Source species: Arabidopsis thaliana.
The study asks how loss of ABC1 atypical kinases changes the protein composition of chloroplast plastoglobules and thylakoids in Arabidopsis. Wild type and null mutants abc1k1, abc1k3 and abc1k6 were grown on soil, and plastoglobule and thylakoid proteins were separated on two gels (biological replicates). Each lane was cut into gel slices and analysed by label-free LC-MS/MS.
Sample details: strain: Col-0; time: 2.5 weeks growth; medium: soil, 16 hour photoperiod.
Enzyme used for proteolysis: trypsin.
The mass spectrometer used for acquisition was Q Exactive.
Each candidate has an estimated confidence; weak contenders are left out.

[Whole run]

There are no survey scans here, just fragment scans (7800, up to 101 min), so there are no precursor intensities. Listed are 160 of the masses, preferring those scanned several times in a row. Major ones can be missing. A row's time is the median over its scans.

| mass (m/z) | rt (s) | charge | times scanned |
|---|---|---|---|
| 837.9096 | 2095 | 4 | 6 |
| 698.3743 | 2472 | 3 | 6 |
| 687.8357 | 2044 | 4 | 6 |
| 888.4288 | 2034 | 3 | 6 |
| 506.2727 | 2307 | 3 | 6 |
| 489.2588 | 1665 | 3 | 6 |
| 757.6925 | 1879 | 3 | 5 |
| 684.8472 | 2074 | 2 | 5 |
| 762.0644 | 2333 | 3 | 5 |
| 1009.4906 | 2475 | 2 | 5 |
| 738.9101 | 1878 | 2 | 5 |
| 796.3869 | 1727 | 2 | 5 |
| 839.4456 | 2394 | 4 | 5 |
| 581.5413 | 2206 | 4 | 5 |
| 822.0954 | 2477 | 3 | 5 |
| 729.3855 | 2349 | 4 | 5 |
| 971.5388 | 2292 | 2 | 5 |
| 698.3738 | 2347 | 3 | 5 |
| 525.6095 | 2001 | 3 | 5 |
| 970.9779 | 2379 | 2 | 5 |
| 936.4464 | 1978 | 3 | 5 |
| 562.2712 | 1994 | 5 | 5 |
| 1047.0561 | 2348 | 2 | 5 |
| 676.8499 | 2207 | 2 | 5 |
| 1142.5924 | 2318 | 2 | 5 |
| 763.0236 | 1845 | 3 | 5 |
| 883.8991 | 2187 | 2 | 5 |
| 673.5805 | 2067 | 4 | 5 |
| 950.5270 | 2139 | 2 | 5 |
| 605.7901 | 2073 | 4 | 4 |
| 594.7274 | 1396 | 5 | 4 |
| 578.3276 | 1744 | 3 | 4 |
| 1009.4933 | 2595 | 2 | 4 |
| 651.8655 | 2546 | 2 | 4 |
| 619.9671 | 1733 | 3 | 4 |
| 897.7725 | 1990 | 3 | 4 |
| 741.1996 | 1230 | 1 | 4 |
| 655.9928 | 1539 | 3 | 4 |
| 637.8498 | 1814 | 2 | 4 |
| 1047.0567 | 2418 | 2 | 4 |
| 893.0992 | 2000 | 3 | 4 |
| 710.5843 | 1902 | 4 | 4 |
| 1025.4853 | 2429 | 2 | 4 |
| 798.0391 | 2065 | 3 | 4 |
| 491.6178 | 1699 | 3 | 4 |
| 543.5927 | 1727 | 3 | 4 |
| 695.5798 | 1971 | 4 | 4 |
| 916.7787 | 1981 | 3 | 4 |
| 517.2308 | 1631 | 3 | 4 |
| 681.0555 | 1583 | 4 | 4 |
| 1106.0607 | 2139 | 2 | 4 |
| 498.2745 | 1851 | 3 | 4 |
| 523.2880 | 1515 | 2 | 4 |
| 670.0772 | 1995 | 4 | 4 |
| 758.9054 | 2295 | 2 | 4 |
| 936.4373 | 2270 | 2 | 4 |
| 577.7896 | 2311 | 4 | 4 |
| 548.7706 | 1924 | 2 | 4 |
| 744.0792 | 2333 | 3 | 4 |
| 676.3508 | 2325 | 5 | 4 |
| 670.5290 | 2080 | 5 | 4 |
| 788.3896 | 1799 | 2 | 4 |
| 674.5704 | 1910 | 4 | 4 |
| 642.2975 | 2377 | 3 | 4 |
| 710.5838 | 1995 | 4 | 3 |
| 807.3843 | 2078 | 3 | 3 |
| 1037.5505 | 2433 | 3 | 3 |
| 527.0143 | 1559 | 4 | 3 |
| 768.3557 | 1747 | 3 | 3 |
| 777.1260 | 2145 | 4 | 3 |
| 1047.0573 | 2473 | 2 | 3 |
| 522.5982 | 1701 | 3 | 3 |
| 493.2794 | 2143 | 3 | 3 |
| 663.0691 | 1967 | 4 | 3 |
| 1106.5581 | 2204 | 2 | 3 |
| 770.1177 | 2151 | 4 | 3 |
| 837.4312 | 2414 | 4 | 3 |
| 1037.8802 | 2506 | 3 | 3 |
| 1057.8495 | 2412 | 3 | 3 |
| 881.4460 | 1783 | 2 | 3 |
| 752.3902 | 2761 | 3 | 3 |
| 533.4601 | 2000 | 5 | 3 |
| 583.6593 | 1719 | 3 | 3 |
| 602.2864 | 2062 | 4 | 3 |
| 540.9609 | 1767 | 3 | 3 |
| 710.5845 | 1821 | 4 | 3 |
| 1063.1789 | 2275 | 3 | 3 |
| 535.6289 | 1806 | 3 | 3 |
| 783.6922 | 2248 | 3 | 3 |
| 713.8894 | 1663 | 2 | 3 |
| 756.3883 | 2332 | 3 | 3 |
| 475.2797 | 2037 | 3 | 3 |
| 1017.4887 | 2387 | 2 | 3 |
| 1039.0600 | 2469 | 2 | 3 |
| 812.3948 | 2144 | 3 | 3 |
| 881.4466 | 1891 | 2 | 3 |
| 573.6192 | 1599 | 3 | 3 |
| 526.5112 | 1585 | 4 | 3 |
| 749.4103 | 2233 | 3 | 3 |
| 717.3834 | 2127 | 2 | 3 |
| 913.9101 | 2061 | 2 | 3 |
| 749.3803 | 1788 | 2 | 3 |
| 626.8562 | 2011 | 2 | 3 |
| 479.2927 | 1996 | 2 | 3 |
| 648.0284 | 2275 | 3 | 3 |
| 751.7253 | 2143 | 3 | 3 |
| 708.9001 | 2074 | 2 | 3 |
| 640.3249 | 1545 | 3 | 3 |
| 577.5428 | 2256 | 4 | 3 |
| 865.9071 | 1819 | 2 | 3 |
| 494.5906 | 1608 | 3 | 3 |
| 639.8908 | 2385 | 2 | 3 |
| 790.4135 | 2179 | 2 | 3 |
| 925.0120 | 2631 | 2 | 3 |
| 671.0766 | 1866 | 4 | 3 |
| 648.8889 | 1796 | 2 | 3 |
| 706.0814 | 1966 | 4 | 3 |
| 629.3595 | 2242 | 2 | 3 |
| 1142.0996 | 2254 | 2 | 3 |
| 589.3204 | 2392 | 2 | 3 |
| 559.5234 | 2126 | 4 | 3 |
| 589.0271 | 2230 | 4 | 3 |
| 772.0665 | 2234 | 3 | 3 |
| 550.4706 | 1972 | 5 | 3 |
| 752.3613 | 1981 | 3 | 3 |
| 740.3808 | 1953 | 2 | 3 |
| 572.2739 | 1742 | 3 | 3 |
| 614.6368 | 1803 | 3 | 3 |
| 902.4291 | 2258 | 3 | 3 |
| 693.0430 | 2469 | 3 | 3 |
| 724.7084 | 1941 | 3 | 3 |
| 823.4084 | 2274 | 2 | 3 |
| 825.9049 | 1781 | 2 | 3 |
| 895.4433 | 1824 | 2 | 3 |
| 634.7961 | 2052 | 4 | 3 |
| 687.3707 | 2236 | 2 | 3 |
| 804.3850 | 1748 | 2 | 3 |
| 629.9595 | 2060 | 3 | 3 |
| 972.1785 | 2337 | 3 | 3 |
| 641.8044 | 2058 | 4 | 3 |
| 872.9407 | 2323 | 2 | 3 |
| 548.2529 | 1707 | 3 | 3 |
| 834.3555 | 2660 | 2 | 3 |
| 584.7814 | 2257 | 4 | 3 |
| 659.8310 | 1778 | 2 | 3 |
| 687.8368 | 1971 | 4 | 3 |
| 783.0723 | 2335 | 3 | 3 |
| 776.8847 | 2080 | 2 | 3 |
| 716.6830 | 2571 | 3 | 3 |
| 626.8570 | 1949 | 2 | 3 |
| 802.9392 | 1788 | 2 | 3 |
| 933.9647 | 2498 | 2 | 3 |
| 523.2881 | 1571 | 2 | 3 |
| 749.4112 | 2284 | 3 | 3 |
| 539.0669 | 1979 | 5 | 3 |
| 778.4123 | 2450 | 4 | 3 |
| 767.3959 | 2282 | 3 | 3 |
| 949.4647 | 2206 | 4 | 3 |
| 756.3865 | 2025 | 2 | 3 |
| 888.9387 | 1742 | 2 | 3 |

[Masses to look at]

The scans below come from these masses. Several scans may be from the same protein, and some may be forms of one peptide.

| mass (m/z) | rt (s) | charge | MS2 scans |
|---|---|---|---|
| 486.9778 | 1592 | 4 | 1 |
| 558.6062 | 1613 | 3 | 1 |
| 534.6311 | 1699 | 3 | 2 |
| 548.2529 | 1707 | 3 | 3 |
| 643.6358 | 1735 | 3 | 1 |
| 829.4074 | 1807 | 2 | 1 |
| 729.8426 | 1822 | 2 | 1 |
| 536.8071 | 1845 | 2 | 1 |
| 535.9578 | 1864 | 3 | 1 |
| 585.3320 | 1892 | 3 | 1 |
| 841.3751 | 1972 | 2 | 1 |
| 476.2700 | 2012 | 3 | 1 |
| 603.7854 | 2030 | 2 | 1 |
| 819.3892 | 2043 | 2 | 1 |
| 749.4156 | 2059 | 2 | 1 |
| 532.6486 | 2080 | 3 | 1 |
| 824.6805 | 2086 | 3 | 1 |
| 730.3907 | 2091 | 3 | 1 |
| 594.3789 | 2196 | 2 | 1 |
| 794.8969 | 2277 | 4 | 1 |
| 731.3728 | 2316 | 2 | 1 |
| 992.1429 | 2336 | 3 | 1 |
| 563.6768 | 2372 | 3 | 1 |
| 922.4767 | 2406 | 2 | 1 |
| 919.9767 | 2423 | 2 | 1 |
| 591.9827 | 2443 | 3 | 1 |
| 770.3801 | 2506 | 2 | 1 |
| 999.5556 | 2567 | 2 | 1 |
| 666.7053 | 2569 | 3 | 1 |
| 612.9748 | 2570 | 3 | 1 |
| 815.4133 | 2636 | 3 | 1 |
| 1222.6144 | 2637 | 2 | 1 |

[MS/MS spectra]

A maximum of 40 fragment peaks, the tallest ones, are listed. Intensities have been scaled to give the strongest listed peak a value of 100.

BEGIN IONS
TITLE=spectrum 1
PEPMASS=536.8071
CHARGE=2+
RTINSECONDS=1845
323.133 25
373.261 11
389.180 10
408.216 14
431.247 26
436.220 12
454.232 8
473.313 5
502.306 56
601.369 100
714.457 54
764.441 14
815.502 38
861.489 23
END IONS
Identified fragments:
y3 373.261
b5-H2O 454.232
y4 502.306
y5 601.369
y6 714.457
y7 815.502
Best match: EGATLVEVVR
How sure: 0.99
Protein: NAD-dependent malic enzyme 1, mitochondrial (NAD-ME1, Q9SIU0)

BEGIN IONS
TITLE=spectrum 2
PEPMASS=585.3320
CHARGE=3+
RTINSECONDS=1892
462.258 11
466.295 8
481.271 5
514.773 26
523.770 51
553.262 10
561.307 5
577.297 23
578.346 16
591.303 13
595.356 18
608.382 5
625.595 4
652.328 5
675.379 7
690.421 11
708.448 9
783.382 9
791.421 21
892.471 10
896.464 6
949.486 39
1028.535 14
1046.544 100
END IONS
Identified fragments:
y4 462.258
y10-H2O^2 514.773
y10^2 523.770
y5 591.303
b5 595.356
b6-H2O 690.421
b6 708.448
y7 791.421
y8 892.471
y9 949.486
y10-H2O 1028.535
y10 1046.544
Best match: QKLPQLPGTSIESVEK
How sure: 0.90
Protein: Transketolase-2, chloroplastic (TKL-2, F4IW47)

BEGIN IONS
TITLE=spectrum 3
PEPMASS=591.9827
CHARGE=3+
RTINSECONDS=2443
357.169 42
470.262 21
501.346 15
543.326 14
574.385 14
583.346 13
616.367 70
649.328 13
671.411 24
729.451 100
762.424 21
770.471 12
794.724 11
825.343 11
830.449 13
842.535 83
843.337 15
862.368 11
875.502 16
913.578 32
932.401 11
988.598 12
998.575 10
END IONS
Identified fragments:
internal-IIDQ 470.262
y4 501.346
y5 616.367
y6 729.451
y7 842.535
b9-H2O 843.337
y8 913.578
b10 932.401
Best match: ASSGDLDNTAIIDQILK
How sure: 0.90
Protein: Organellar oligopeptidase A, chloroplastic/mitochondrial (OOP, Q94AM1) (or a close relative)

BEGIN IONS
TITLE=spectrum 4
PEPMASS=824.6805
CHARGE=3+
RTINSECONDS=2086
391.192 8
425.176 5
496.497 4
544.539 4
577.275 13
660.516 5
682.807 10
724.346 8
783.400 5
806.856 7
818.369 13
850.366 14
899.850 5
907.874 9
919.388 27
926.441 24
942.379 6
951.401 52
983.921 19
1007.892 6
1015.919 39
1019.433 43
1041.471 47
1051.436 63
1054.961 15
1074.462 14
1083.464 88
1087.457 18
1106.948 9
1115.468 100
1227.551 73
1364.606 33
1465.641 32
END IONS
Identified fragments:
y3 391.192
b5-NH3 425.176
y4 577.275
y10^2 682.807
y5 724.346
y12^2 806.856
y13-CH4SO^2 818.369
y13^2 850.366
y14^2 907.874
y7 926.441
y15-H2O^2 942.379
y15^2 951.401
y16-CH4SO^2 983.921
y16^2 1015.919
y17-CH4SO^2 1019.433
y8 1041.471
y17^2 1051.436
y19-CH4SO^2 1083.464
y19-NH3^2 1106.948
y19^2 1115.468
y9 1227.551
y10 1364.606
y11 1465.641
Best match: NQGAAESDSM(+15.99)THWDTTFWSER
How sure: 0.99
Protein: Organellar oligopeptidase A, chloroplastic/mitochondrial (OOP, Q94AM1)

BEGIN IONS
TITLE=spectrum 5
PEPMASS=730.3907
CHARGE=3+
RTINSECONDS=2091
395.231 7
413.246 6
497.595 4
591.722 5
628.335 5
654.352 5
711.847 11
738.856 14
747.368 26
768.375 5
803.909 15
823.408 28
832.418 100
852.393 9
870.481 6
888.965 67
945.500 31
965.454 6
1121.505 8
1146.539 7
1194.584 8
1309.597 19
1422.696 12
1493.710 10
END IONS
Identified fragments:
b4-H2O 395.231
b4 413.246
y11^2 711.847
y12-NH3^2 738.856
y12^2 747.368
y13^2 803.909
y14-H2O^2 823.408
y14^2 832.418
y15^2 888.965
y16^2 945.500
y9 1194.584
y10 1309.597
y11 1422.696
y12 1493.710
Best match: EAVLIGIALDDEKREEFNK
How sure: 0.90
Protein: Organellar oligopeptidase A, chloroplastic/mitochondrial (OOP, Q94AM1)

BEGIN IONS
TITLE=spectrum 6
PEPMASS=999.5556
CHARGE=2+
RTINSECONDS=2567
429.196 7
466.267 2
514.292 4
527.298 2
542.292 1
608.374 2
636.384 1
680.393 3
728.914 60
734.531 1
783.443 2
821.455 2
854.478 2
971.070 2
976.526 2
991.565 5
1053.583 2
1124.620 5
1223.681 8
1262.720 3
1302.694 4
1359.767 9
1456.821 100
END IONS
Identified fragments:
b4 429.196
internal-PPSAL 466.267
a5 514.292
b5 542.292
y14^2 680.393
y15^2 728.914
y8 821.455
y10 991.565
y13 1262.720
y14 1359.767
y15 1456.821
Best match: EIEGLPPSALGLFAQAAVSK
How sure: 0.90
Protein: Organellar oligopeptidase A, chloroplastic/mitochondrial (OOP, Q94AM1) (or a close relative)

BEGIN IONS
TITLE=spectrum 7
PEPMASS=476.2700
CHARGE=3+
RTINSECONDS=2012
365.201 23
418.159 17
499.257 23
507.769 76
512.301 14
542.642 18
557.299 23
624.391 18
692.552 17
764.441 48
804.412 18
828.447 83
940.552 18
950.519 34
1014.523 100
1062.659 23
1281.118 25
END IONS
Identified fragments:
y8-NH3^2 499.257
y8^2 507.769
y9^2 557.299
y5 624.391
y7 828.447
y8 1014.523
Best match: LTVVWGM(+15.99)INHLK
How sure: 0.90
Protein: Organellar oligopeptidase A, chloroplastic/mitochondrial (OOP, Q94AM1)

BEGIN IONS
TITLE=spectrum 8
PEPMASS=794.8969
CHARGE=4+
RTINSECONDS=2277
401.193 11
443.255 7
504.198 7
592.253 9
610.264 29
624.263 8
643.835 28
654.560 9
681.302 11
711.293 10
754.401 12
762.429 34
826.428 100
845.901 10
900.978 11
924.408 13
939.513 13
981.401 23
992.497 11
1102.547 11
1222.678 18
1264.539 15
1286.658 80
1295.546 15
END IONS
Identified fragments:
internal-ITLD 443.255
b6-H2O 592.253
b6 610.264
b12-NH3^2 624.263
y11^2 643.835
b7 681.302
y7-CH4SO 762.429
y7 826.428
y8 939.513
b10 981.401
b12 1264.539
y11 1286.658
Best match: GHENATAENGPWIITLDAPSYLPVM(+15.99)QHAK
How sure: 0.90
Protein: Organellar oligopeptidase A, chloroplastic/mitochondrial (OOP, Q94AM1)

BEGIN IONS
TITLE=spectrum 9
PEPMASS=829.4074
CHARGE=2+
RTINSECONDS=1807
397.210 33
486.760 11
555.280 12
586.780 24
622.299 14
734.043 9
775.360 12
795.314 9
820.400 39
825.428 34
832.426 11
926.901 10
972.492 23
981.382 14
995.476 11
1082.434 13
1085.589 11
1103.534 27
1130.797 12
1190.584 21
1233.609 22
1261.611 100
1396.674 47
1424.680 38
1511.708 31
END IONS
Identified fragments:
y3 397.210
b8^2 486.760
y5 555.280
b10-H2O^2 586.780
b11-H2O^2 622.299
precursor-H2O^2 820.400
b7 825.428
b8 972.492
b9 1103.534
b10 1190.584
a11 1233.609
b11 1261.611
a12 1396.674
b12 1424.680
b13 1511.708
Best match: TRPQQVDFMSAYSK
How sure: 0.99
Protein: phosphoglucomutase (alpha-D-glucose-1,6-bisphosphate-dependent) (AT9943_LOCUS5174, A0A7G2E3S3)

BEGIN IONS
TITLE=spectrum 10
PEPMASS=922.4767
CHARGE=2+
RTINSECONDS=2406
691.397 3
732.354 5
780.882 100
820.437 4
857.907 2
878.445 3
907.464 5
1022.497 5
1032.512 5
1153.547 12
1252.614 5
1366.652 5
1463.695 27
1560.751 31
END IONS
Identified fragments:
y5 691.397
y12^2 732.354
y13^2 780.882
y6 820.437
y7 907.464
y8 1022.497
b11 1153.547
y10 1252.614
y11 1366.652
y12 1463.695
y13 1560.751
Best match: GLLPPNVMDSEQQIFR
How sure: 0.99
Protein: NAD-dependent malic enzyme 1, mitochondrial (NAD-ME1, Q9SIU0)

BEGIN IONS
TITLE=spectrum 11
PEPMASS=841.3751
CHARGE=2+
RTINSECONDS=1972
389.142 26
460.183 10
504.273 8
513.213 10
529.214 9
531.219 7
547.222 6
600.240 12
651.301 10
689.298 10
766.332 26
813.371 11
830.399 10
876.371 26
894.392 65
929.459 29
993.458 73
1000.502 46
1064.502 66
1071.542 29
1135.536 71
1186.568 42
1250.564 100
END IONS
Identified fragments:
internal-ASWD 460.183
y4 504.273
b5-H2O 529.214
b5 547.222
b6-H2O 600.240
y5 651.301
b7 689.298
y6 766.332
y7-CH4SO 830.399
y7-H2O 876.371
y7 894.392
y8-CH4SO 929.459
y8 993.458
y9-CH4SO 1000.502
y9 1064.502
y10-CH4SO 1071.542
y10 1135.536
y11-CH4SO 1186.568
y11 1250.564
Best match: SASWDAAVQDM(+15.99)EDLK
How sure: 0.99
Protein: Organellar oligopeptidase A, chloroplastic/mitochondrial (OOP, Q94AM1)

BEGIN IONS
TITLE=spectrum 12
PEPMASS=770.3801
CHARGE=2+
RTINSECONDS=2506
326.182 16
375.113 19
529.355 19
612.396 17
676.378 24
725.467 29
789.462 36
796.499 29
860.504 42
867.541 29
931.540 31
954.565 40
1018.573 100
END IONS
Identified fragments:
b4 375.113
y5 529.355
y6 676.378
y7-CH4SO 725.467
y7 789.462
y8-CH4SO 796.499
y8 860.504
y9-CH4SO 867.541
y9 931.540
y10 1018.573
Best match: DGSDFSAAIM(+15.99)GALLR
How sure: 0.99
Protein: Bifunctional aspartokinase/homoserine dehydrogenase 2, chloroplastic (AKHSDH2, O81852)

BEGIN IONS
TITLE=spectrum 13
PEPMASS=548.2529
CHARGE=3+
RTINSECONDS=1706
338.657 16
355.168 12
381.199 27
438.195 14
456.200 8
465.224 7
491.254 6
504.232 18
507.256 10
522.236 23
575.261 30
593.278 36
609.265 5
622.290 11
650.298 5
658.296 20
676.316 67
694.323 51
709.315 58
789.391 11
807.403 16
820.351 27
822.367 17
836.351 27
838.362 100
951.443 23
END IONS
Identified fragments: no assignments
Best match: no reliable match

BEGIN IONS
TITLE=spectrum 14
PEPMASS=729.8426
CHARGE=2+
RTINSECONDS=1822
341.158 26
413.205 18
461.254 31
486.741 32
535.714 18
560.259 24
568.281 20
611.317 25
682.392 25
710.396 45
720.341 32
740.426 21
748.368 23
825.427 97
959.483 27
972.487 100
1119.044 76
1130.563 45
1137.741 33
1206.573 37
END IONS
Identified fragments:
b8^2 486.741
b9^2 560.259
b5 611.317
b6 710.396
b7 825.427
b8 972.487
b10 1206.573
Best match: TRPQQVDFM(+15.99)SAY
How sure: 0.99
Protein: phosphoglucomutase (alpha-D-glucose-1,6-bisphosphate-dependent) (AT9943_LOCUS5174, A0A7G2E3S3)

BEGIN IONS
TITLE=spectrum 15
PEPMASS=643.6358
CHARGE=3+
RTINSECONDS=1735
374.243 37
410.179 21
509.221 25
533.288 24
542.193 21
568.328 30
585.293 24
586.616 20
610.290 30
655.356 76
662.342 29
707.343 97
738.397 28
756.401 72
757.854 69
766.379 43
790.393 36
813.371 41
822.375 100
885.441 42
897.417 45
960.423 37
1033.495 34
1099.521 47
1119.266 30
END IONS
Identified fragments:
y4 374.243
y6 568.328
y7 655.356
y13^2 707.343
y8-H2O 738.397
y8 756.401
y14^2 757.854
b7 766.379
y15-H2O^2 813.371
y15^2 822.375
y9 885.441
b8 897.417
y11-CH4SO 1099.521
Best match: DGIETHLMM(+15.99)ETSGHGAVK
How sure: 0.95
Protein: phosphoglucomutase (alpha-D-glucose-1,6-bisphosphate-dependent) (AT9943_LOCUS5174, A0A7G2E3S3)

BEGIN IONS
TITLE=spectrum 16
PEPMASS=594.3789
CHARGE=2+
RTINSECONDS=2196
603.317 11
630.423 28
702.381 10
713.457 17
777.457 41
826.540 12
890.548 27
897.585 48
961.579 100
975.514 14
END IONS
Identified fragments:
y6 630.423
y7-CH4SO 713.457
y7 777.457
y8-CH4SO 826.540
y8 890.548
y9 961.579
Best match: LIALM(+15.99)SAIVLK
How sure: 0.90
Protein: phosphoglucomutase (alpha-D-glucose-1,6-bisphosphate-dependent) (AT9943_LOCUS5174, A0A7G2E3S3)

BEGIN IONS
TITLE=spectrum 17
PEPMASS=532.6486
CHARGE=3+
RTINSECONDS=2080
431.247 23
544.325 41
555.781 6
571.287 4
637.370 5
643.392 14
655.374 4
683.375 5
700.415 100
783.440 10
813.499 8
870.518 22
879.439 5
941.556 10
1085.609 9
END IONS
Identified fragments:
y5 544.325
b8-H2O 637.370
y6 643.392
b8 655.374
y7 700.415
b10 783.440
y8 813.499
y9 870.518
y10 941.556
y12 1085.609
Best match: IVVAGAGSAGIGVLNAAR
How sure: 0.90
Protein: NAD-dependent malic enzyme 1, mitochondrial (NAD-ME1, Q9SIU0)

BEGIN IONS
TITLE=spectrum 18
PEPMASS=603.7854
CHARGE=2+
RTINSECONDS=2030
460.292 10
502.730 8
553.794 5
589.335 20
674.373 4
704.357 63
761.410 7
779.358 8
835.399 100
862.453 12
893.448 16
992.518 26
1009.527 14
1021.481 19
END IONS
Identified fragments:
y4 460.292
y8-NH3^2 502.730
y5 589.335
y6 704.357
y7 835.399
y8 1021.481
Best match: GGAWMDEVVSR
How sure: 0.99
Protein: Organellar oligopeptidase A, chloroplastic/mitochondrial (OOP, Q94AM1)
Probable co-eluting peptide: TPFTSGLDLEK, charge 2, m/z 604.32; its peaks: y6 674.373, y7 761.410, y8 862.453, y9 1009.527

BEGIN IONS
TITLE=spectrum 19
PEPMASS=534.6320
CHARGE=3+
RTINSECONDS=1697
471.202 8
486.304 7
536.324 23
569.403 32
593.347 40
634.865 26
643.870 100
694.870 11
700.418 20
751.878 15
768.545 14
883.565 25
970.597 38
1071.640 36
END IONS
Identified fragments:
y10^2 536.324
y5 569.403
y11^2 593.347
y12-H2O^2 634.865
y12^2 643.870
y13^2 700.418
y7 768.545
y8 883.565
y9 970.597
y10 1071.640
Best match: SDITNTSDAKPLVLK
How sure: 0.99
Protein: ABC transporter B family member 25, mitochondrial (ABCB25, Q9LVM1)

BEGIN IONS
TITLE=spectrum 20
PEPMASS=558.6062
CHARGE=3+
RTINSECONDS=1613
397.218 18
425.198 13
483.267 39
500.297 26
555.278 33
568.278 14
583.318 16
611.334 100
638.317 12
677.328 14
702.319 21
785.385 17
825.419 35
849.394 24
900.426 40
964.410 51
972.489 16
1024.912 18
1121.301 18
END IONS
Compared with scan 9, the neutral mass is about 16.00 Da heavier. Recurring here: that scan's b7, b8 and y5.
Identified fragments:
y7^2 425.198
b4 483.267
y5 555.278
b5 611.334
y6-CH4SO 638.317
y6 702.319
y7-CH4SO 785.385
b7 825.419
y7 849.394
y8 964.410
b8 972.489
Best match: TRPQQVDFM(+15.99)SAYSK
How sure: 0.90
Protein: phosphoglucomutase (alpha-D-glucose-1,6-bisphosphate-dependent) (AT9943_LOCUS5174, A0A7G2E3S3)

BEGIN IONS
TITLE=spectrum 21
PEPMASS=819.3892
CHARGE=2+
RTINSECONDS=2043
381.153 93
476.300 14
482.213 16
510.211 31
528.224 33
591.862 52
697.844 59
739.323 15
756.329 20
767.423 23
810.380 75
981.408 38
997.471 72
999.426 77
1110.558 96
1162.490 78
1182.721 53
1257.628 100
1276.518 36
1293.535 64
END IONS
Identified fragments:
b3 381.153
y4 476.300
b4-H2O 510.211
b4 528.224
y12^2 697.844
b6-NH3 739.323
b6 756.329
y7 767.423
precursor-H2O^2 810.380
b9-H2O 981.408
y9 997.471
b9 999.426
y10 1110.558
b10 1162.490
y11 1257.628
b11-NH3 1276.518
b11 1293.535
Best match: ENHFLDDGAYMVVK
How sure: 0.99
Protein: phosphoglucomutase (alpha-D-glucose-1,6-bisphosphate-dependent) (AT9943_LOCUS5174, A0A7G2E3S3)

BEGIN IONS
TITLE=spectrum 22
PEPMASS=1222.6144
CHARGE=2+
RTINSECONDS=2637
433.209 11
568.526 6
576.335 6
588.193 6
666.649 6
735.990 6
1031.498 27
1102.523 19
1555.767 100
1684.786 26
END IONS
Identified fragments:
internal-FGID 433.209
y8 1031.498
y9 1102.523
y14 1555.767
y15 1684.786
Best match: TLFGIDIEPADGLAPVW(+31.99)NNDVR
How sure: 0.35
Protein: Organellar oligopeptidase A, chloroplastic/mitochondrial (OOP, Q94AM1), if the peptide is right

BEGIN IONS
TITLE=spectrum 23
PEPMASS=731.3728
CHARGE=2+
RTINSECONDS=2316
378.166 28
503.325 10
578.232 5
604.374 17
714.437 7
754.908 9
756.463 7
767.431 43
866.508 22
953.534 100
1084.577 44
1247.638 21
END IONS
Identified fragments:
b3 378.166
y5 503.325
b5-H2O 578.232
y6 604.374
y7 767.431
y8 866.508
y9 953.534
y10 1084.577
y11 1247.638
Best match: VDYMSVYTSGLVK
How sure: 0.99
Protein: phosphoglucomutase (alpha-D-glucose-1,6-bisphosphate-dependent) (AN1_LOCUS22533, A0A654G1V8)

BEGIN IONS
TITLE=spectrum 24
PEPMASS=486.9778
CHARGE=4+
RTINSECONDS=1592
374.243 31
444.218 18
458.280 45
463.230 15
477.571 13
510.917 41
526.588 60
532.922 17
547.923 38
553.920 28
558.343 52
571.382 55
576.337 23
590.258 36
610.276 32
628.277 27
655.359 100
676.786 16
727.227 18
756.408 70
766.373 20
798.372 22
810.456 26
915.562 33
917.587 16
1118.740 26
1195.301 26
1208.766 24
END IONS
Compared with scan 15, the neutral mass is about 16.00 Da heavier. The peaks in common include that scan's b7, y4, y7 and y8.
Identified fragments:
y4 374.243
y15^3 553.920
y11^2 590.258
y7 655.359
y8 756.408
b7 766.373
Best match: DGIETHLM(+15.99)M(+15.99)ETSGHGAVK
How sure: 0.90
Protein: phosphoglucomutase (alpha-D-glucose-1,6-bisphosphate-dependent) (AT9943_LOCUS5174, A0A7G2E3S3)

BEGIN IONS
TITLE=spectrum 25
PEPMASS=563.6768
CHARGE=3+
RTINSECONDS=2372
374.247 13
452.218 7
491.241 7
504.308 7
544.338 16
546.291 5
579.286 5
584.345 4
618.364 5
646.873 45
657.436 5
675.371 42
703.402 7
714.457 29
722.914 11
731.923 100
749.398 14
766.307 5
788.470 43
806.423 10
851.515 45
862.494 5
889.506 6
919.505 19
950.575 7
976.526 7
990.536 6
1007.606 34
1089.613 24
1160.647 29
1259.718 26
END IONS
Identified fragments:
y4 374.247
y11^2 504.308
y13^2 618.364
y14^2 646.873
y7 657.436
y8 714.457
y16-H2O^2 722.914
y16^2 731.923
y17^2 788.470
y9 851.515
y10 950.575
y11 1007.606
Best match: ILGLGDLGVHGIGIAVGK
How sure: 0.99
Protein: NAD-dependent malic enzyme 1, mitochondrial (NAD-ME1, Q9SIU0)

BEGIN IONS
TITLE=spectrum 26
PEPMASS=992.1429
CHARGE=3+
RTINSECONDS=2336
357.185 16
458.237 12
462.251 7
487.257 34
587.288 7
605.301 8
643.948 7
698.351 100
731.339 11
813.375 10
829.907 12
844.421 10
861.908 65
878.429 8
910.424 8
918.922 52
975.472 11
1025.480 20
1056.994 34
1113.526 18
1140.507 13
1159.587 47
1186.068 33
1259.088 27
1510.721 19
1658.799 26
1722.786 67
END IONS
Identified fragments:
y4 487.257
b6-H2O 587.288
b6 605.301
y6 698.351
b8-H2O 731.339
y14^2 813.375
y15-CH4SO^2 829.907
b9-H2O 844.421
y15^2 861.908
y16-NH3^2 910.424
y16^2 918.922
y17^2 975.472
b10 1025.480
y18^2 1056.994
y19^2 1113.526
y10 1159.587
y22^2 1259.088
y13 1510.721
y15-CH4SO 1658.799
y15 1722.786
Best match: LGADTFGSLYLNPDGM(+15.99)FPNHIPNPENK
How sure: 0.90
Protein: phosphoglucomutase (alpha-D-glucose-1,6-bisphosphate-dependent) (AT9943_LOCUS5174, A0A7G2E3S3)

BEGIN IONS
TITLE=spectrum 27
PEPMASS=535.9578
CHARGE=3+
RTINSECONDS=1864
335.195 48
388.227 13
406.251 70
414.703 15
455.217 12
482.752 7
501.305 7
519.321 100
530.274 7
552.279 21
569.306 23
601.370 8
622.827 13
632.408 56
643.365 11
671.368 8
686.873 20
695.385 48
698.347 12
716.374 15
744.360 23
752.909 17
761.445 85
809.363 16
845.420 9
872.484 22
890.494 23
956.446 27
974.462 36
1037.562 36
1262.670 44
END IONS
Identified fragments:
y3 335.195
y4-H2O 388.227
b7-NH3^2 414.703
y5-H2O 501.305
y5 519.321
precursor-NH3^3 530.274
b5-NH3 552.279
b5 569.306
y11-H2O^2 622.827
y6 632.408
y12-H2O^2 686.873
b6 716.374
internal-PQFQ(+0.98)EI 744.360
y13^2 752.909
y7 761.445
b7 845.420
y8-H2O 872.484
y8 890.494
b8-H2O 956.446
b8 974.462
y9 1037.562
y11 1262.670
Best match: TNKPQFQ(+0.98)EIIASTK
How sure: 0.99
Protein: ATP synthase subunit alpha, chloroplastic (atpA, P56757)

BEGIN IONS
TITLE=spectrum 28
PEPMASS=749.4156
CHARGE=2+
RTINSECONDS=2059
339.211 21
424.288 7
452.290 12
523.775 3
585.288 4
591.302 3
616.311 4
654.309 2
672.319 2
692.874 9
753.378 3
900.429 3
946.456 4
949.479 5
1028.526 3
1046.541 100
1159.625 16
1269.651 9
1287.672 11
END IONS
Against scan 2, the neutral mass is about 256.16 Da lighter. Shared peaks include scan 2's y5, y10 and y10^2. Shifted by that mass: scan 2's b6 to 452.290 (b4 here).
Identified fragments:
b4 452.290
y10^2 523.775
internal-PGTSIE 585.288
y5 591.302
y13^2 692.874
y10-H2O 1028.526
y10 1046.541
y11 1159.625
Best match: LPQLPGTSIESVEK
How sure: 0.90
Protein: Transketolase-2, chloroplastic (TKL-2, F4IW47)

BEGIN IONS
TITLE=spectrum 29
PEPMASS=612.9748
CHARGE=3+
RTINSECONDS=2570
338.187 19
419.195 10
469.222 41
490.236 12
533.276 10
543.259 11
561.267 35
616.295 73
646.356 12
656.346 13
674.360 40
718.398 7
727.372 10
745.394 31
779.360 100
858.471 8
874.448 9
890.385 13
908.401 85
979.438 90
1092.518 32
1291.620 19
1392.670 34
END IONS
Identified fragments:
y2 338.187
internal-PYTG 419.195
y3 469.222
internal-PYTGA 490.236
internal-PYTGAA 561.267
y4 616.295
a7 646.356
b7-H2O 656.346
b7 674.360
b8-H2O 727.372
b8 745.394
y5 779.360
b9 858.471
y6-H2O 890.385
y6 908.401
y7 979.438
y8 1092.518
y11 1291.620
y12 1392.670
Best match: LAPYTGAALAEYFMYR
How sure: 0.99
Protein: ATP synthase subunit alpha, chloroplastic (atpA, P56757)

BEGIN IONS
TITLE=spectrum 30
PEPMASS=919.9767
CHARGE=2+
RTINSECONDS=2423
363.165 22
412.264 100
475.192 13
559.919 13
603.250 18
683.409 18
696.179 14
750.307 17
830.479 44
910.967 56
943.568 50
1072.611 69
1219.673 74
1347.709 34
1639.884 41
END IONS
Identified fragments:
b3 363.165
y4 412.264
b5-NH3 603.250
y7 683.409
b6-NH3 750.307
y8 830.479
precursor-H2O^2 910.967
y9 943.568
y10 1072.611
y11 1219.673
y12 1347.709
Best match: QAYEQFEIFTGLPAPK
How sure: 0.99
Protein: Bifunctional 3-dehydroquinate dehydratase/shikimate dehydrogenase, chloroplastic (EMB3004, Q9SQT8)

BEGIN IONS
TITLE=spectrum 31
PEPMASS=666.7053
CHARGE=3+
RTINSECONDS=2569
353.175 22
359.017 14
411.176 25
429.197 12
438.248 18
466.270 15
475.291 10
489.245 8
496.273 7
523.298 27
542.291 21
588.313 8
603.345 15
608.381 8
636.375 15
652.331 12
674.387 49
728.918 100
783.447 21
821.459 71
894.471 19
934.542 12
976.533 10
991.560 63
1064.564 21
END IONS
Same neutral mass as scan 6, at another charge and at about the same time. Shared peaks include scan 6's b4, b5, y8, y10 and y15^2.
Identified fragments:
b4 429.197
internal-PPSAL 466.270
y5 475.291
y10^2 496.273
b5 542.291
y6 603.345
y7 674.387
y15^2 728.918
y8 821.459
b9 894.471
y9 934.542
y10 991.560
b11 1064.564
Best match: EIEGLPPSALGLFAQAAVSK
How sure: 0.90
Protein: Organellar oligopeptidase A, chloroplastic/mitochondrial (OOP, Q94AM1) (or a close relative)

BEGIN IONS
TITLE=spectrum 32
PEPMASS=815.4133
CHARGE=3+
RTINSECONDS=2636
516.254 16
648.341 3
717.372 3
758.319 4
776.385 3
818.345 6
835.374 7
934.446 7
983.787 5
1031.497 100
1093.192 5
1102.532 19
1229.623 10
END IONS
Identified fragments:
y8^2 516.254
internal-PVW(+31.99)NND 758.319
y6-NH3 818.345
y6 835.374
y7 934.446
y8 1031.497
y9 1102.532
b12 1229.623
Best match: TLFGIDIEPADGLAPVW(+31.99)NNDVR
How sure: 0.35
Protein: Organellar oligopeptidase A, chloroplastic/mitochondrial (OOP, Q94AM1), if the peptide is right

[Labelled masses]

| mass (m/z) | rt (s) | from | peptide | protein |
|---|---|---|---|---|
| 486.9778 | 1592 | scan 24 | DGIETHLM(+15.99)M(+15.99)ETSGHGAVK | phosphoglucomutase (alpha-D-glucose-1,6-bisphosphate-dependent) (A0A7G2E3S3) |
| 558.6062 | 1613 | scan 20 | TRPQQVDFM(+15.99)SAYSK | phosphoglucomutase (alpha-D-glucose-1,6-bisphosphate-dependent) (A0A7G2E3S3) |
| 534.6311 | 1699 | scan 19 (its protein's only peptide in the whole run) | SDITNTSDAKPLVLK | ABCB25 (rests on one peptide) |
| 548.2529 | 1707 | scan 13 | unknown | - |
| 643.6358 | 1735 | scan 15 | DGIETHLMM(+15.99)ETSGHGAVK | phosphoglucomutase (alpha-D-glucose-1,6-bisphosphate-dependent) (A0A7G2E3S3) |
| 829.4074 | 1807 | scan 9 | TRPQQVDFMSAYSK | phosphoglucomutase (alpha-D-glucose-1,6-bisphosphate-dependent) (A0A7G2E3S3) |
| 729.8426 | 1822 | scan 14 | TRPQQVDFM(+15.99)SAY | phosphoglucomutase (alpha-D-glucose-1,6-bisphosphate-dependent) (A0A7G2E3S3) |
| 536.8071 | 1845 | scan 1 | EGATLVEVVR | NAD-ME1 |
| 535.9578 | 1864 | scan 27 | TNKPQFQ(+0.98)EIIASTK | atpA |
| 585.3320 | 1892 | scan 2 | QKLPQLPGTSIESVEK | TKL-2 |
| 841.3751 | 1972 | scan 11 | SASWDAAVQDM(+15.99)EDLK | OOP |
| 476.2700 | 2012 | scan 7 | LTVVWGM(+15.99)INHLK | OOP |
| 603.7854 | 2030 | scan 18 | GGAWMDEVVSR | OOP |
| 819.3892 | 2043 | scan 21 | ENHFLDDGAYMVVK | phosphoglucomutase (alpha-D-glucose-1,6-bisphosphate-dependent) (A0A7G2E3S3) |
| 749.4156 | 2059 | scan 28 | LPQLPGTSIESVEK | TKL-2 |
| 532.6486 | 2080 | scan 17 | IVVAGAGSAGIGVLNAAR | NAD-ME1 |
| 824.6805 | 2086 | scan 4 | NQGAAESDSM(+15.99)THWDTTFWSER | OOP |
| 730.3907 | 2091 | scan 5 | EAVLIGIALDDEKREEFNK | OOP |
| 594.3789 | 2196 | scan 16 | LIALM(+15.99)SAIVLK | phosphoglucomutase (alpha-D-glucose-1,6-bisphosphate-dependent) (A0A7G2E3S3) |
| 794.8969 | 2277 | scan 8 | GHENATAENGPWIITLDAPSYLPVM(+15.99)QHAK | OOP |
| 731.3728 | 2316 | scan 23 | VDYMSVYTSGLVK | phosphoglucomutase (alpha-D-glucose-1,6-bisphosphate-dependent) (A0A654G1V8) |
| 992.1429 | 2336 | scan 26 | LGADTFGSLYLNPDGM(+15.99)FPNHIPNPENK | phosphoglucomutase (alpha-D-glucose-1,6-bisphosphate-dependent) (A0A7G2E3S3) |
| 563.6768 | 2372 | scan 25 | ILGLGDLGVHGIGIAVGK | NAD-ME1 |
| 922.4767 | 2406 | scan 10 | GLLPPNVMDSEQQIFR | NAD-ME1 |
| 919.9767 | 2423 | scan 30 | QAYEQFEIFTGLPAPK | EMB3004 |
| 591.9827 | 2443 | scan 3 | ASSGDLDNTAIIDQILK | OOP (or a close relative) |
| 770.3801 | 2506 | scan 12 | DGSDFSAAIM(+15.99)GALLR | AKHSDH2 |
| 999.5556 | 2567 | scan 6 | EIEGLPPSALGLFAQAAVSK | OOP (or a close relative) |
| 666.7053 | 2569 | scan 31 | EIEGLPPSALGLFAQAAVSK | OOP (or a close relative) |
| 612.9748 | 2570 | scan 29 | LAPYTGAALAEYFMYR | atpA |
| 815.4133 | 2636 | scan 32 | TLFGIDIEPADGLAPVW(+31.99)NNDVR (only a guess) | OOP, if the peptide is right |
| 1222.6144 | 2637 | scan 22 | TLFGIDIEPADGLAPVW(+31.99)NNDVR (only a guess) | OOP, if the peptide is right |

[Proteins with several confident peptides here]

- Scans 1, 10, 17 and 25: 4 peptides of NAD-dependent malic enzyme 1, mitochondrial (NAD-ME1, Q9SIU0). These scans cover residues 73-88, 197-214, 340-357 and 415-424 of its 623 residues.
- Scans 2 and 28: 2 peptides of Transketolase-2, chloroplastic (TKL-2, F4IW47). These scans cover residues 599-614 of its 741 residues.
- Scans 3, 4, 5, 6, 7, 8, 11, 18 and 31: 8 peptides of Organellar oligopeptidase A, chloroplastic/mitochondrial (OOP, Q94AM1). These scans cover residues 157-168, 230-248, 280-328, 344-360, 398-412, 417-437 and 518-528 of its 791 residues. 2 of the peptides could also come from a close relative. Scans 22 and 32 may belong here too.
- Scans 9, 14, 15, 16, 20, 21, 24 and 26: 6 peptides of phosphoglucomutase (alpha-D-glucose-1,6-bisphosphate-dependent) (AT9943_LOCUS5174, A0A7G2E3S3). These scans cover residues 397-410, 455-481, 524-534 and 582-613 of its 783 residues.
- Scans 27 and 29: 2 peptides of ATP synthase subunit alpha, chloroplastic (atpA, P56757). These scans cover residues 238-253 and 467-480 of its 507 residues.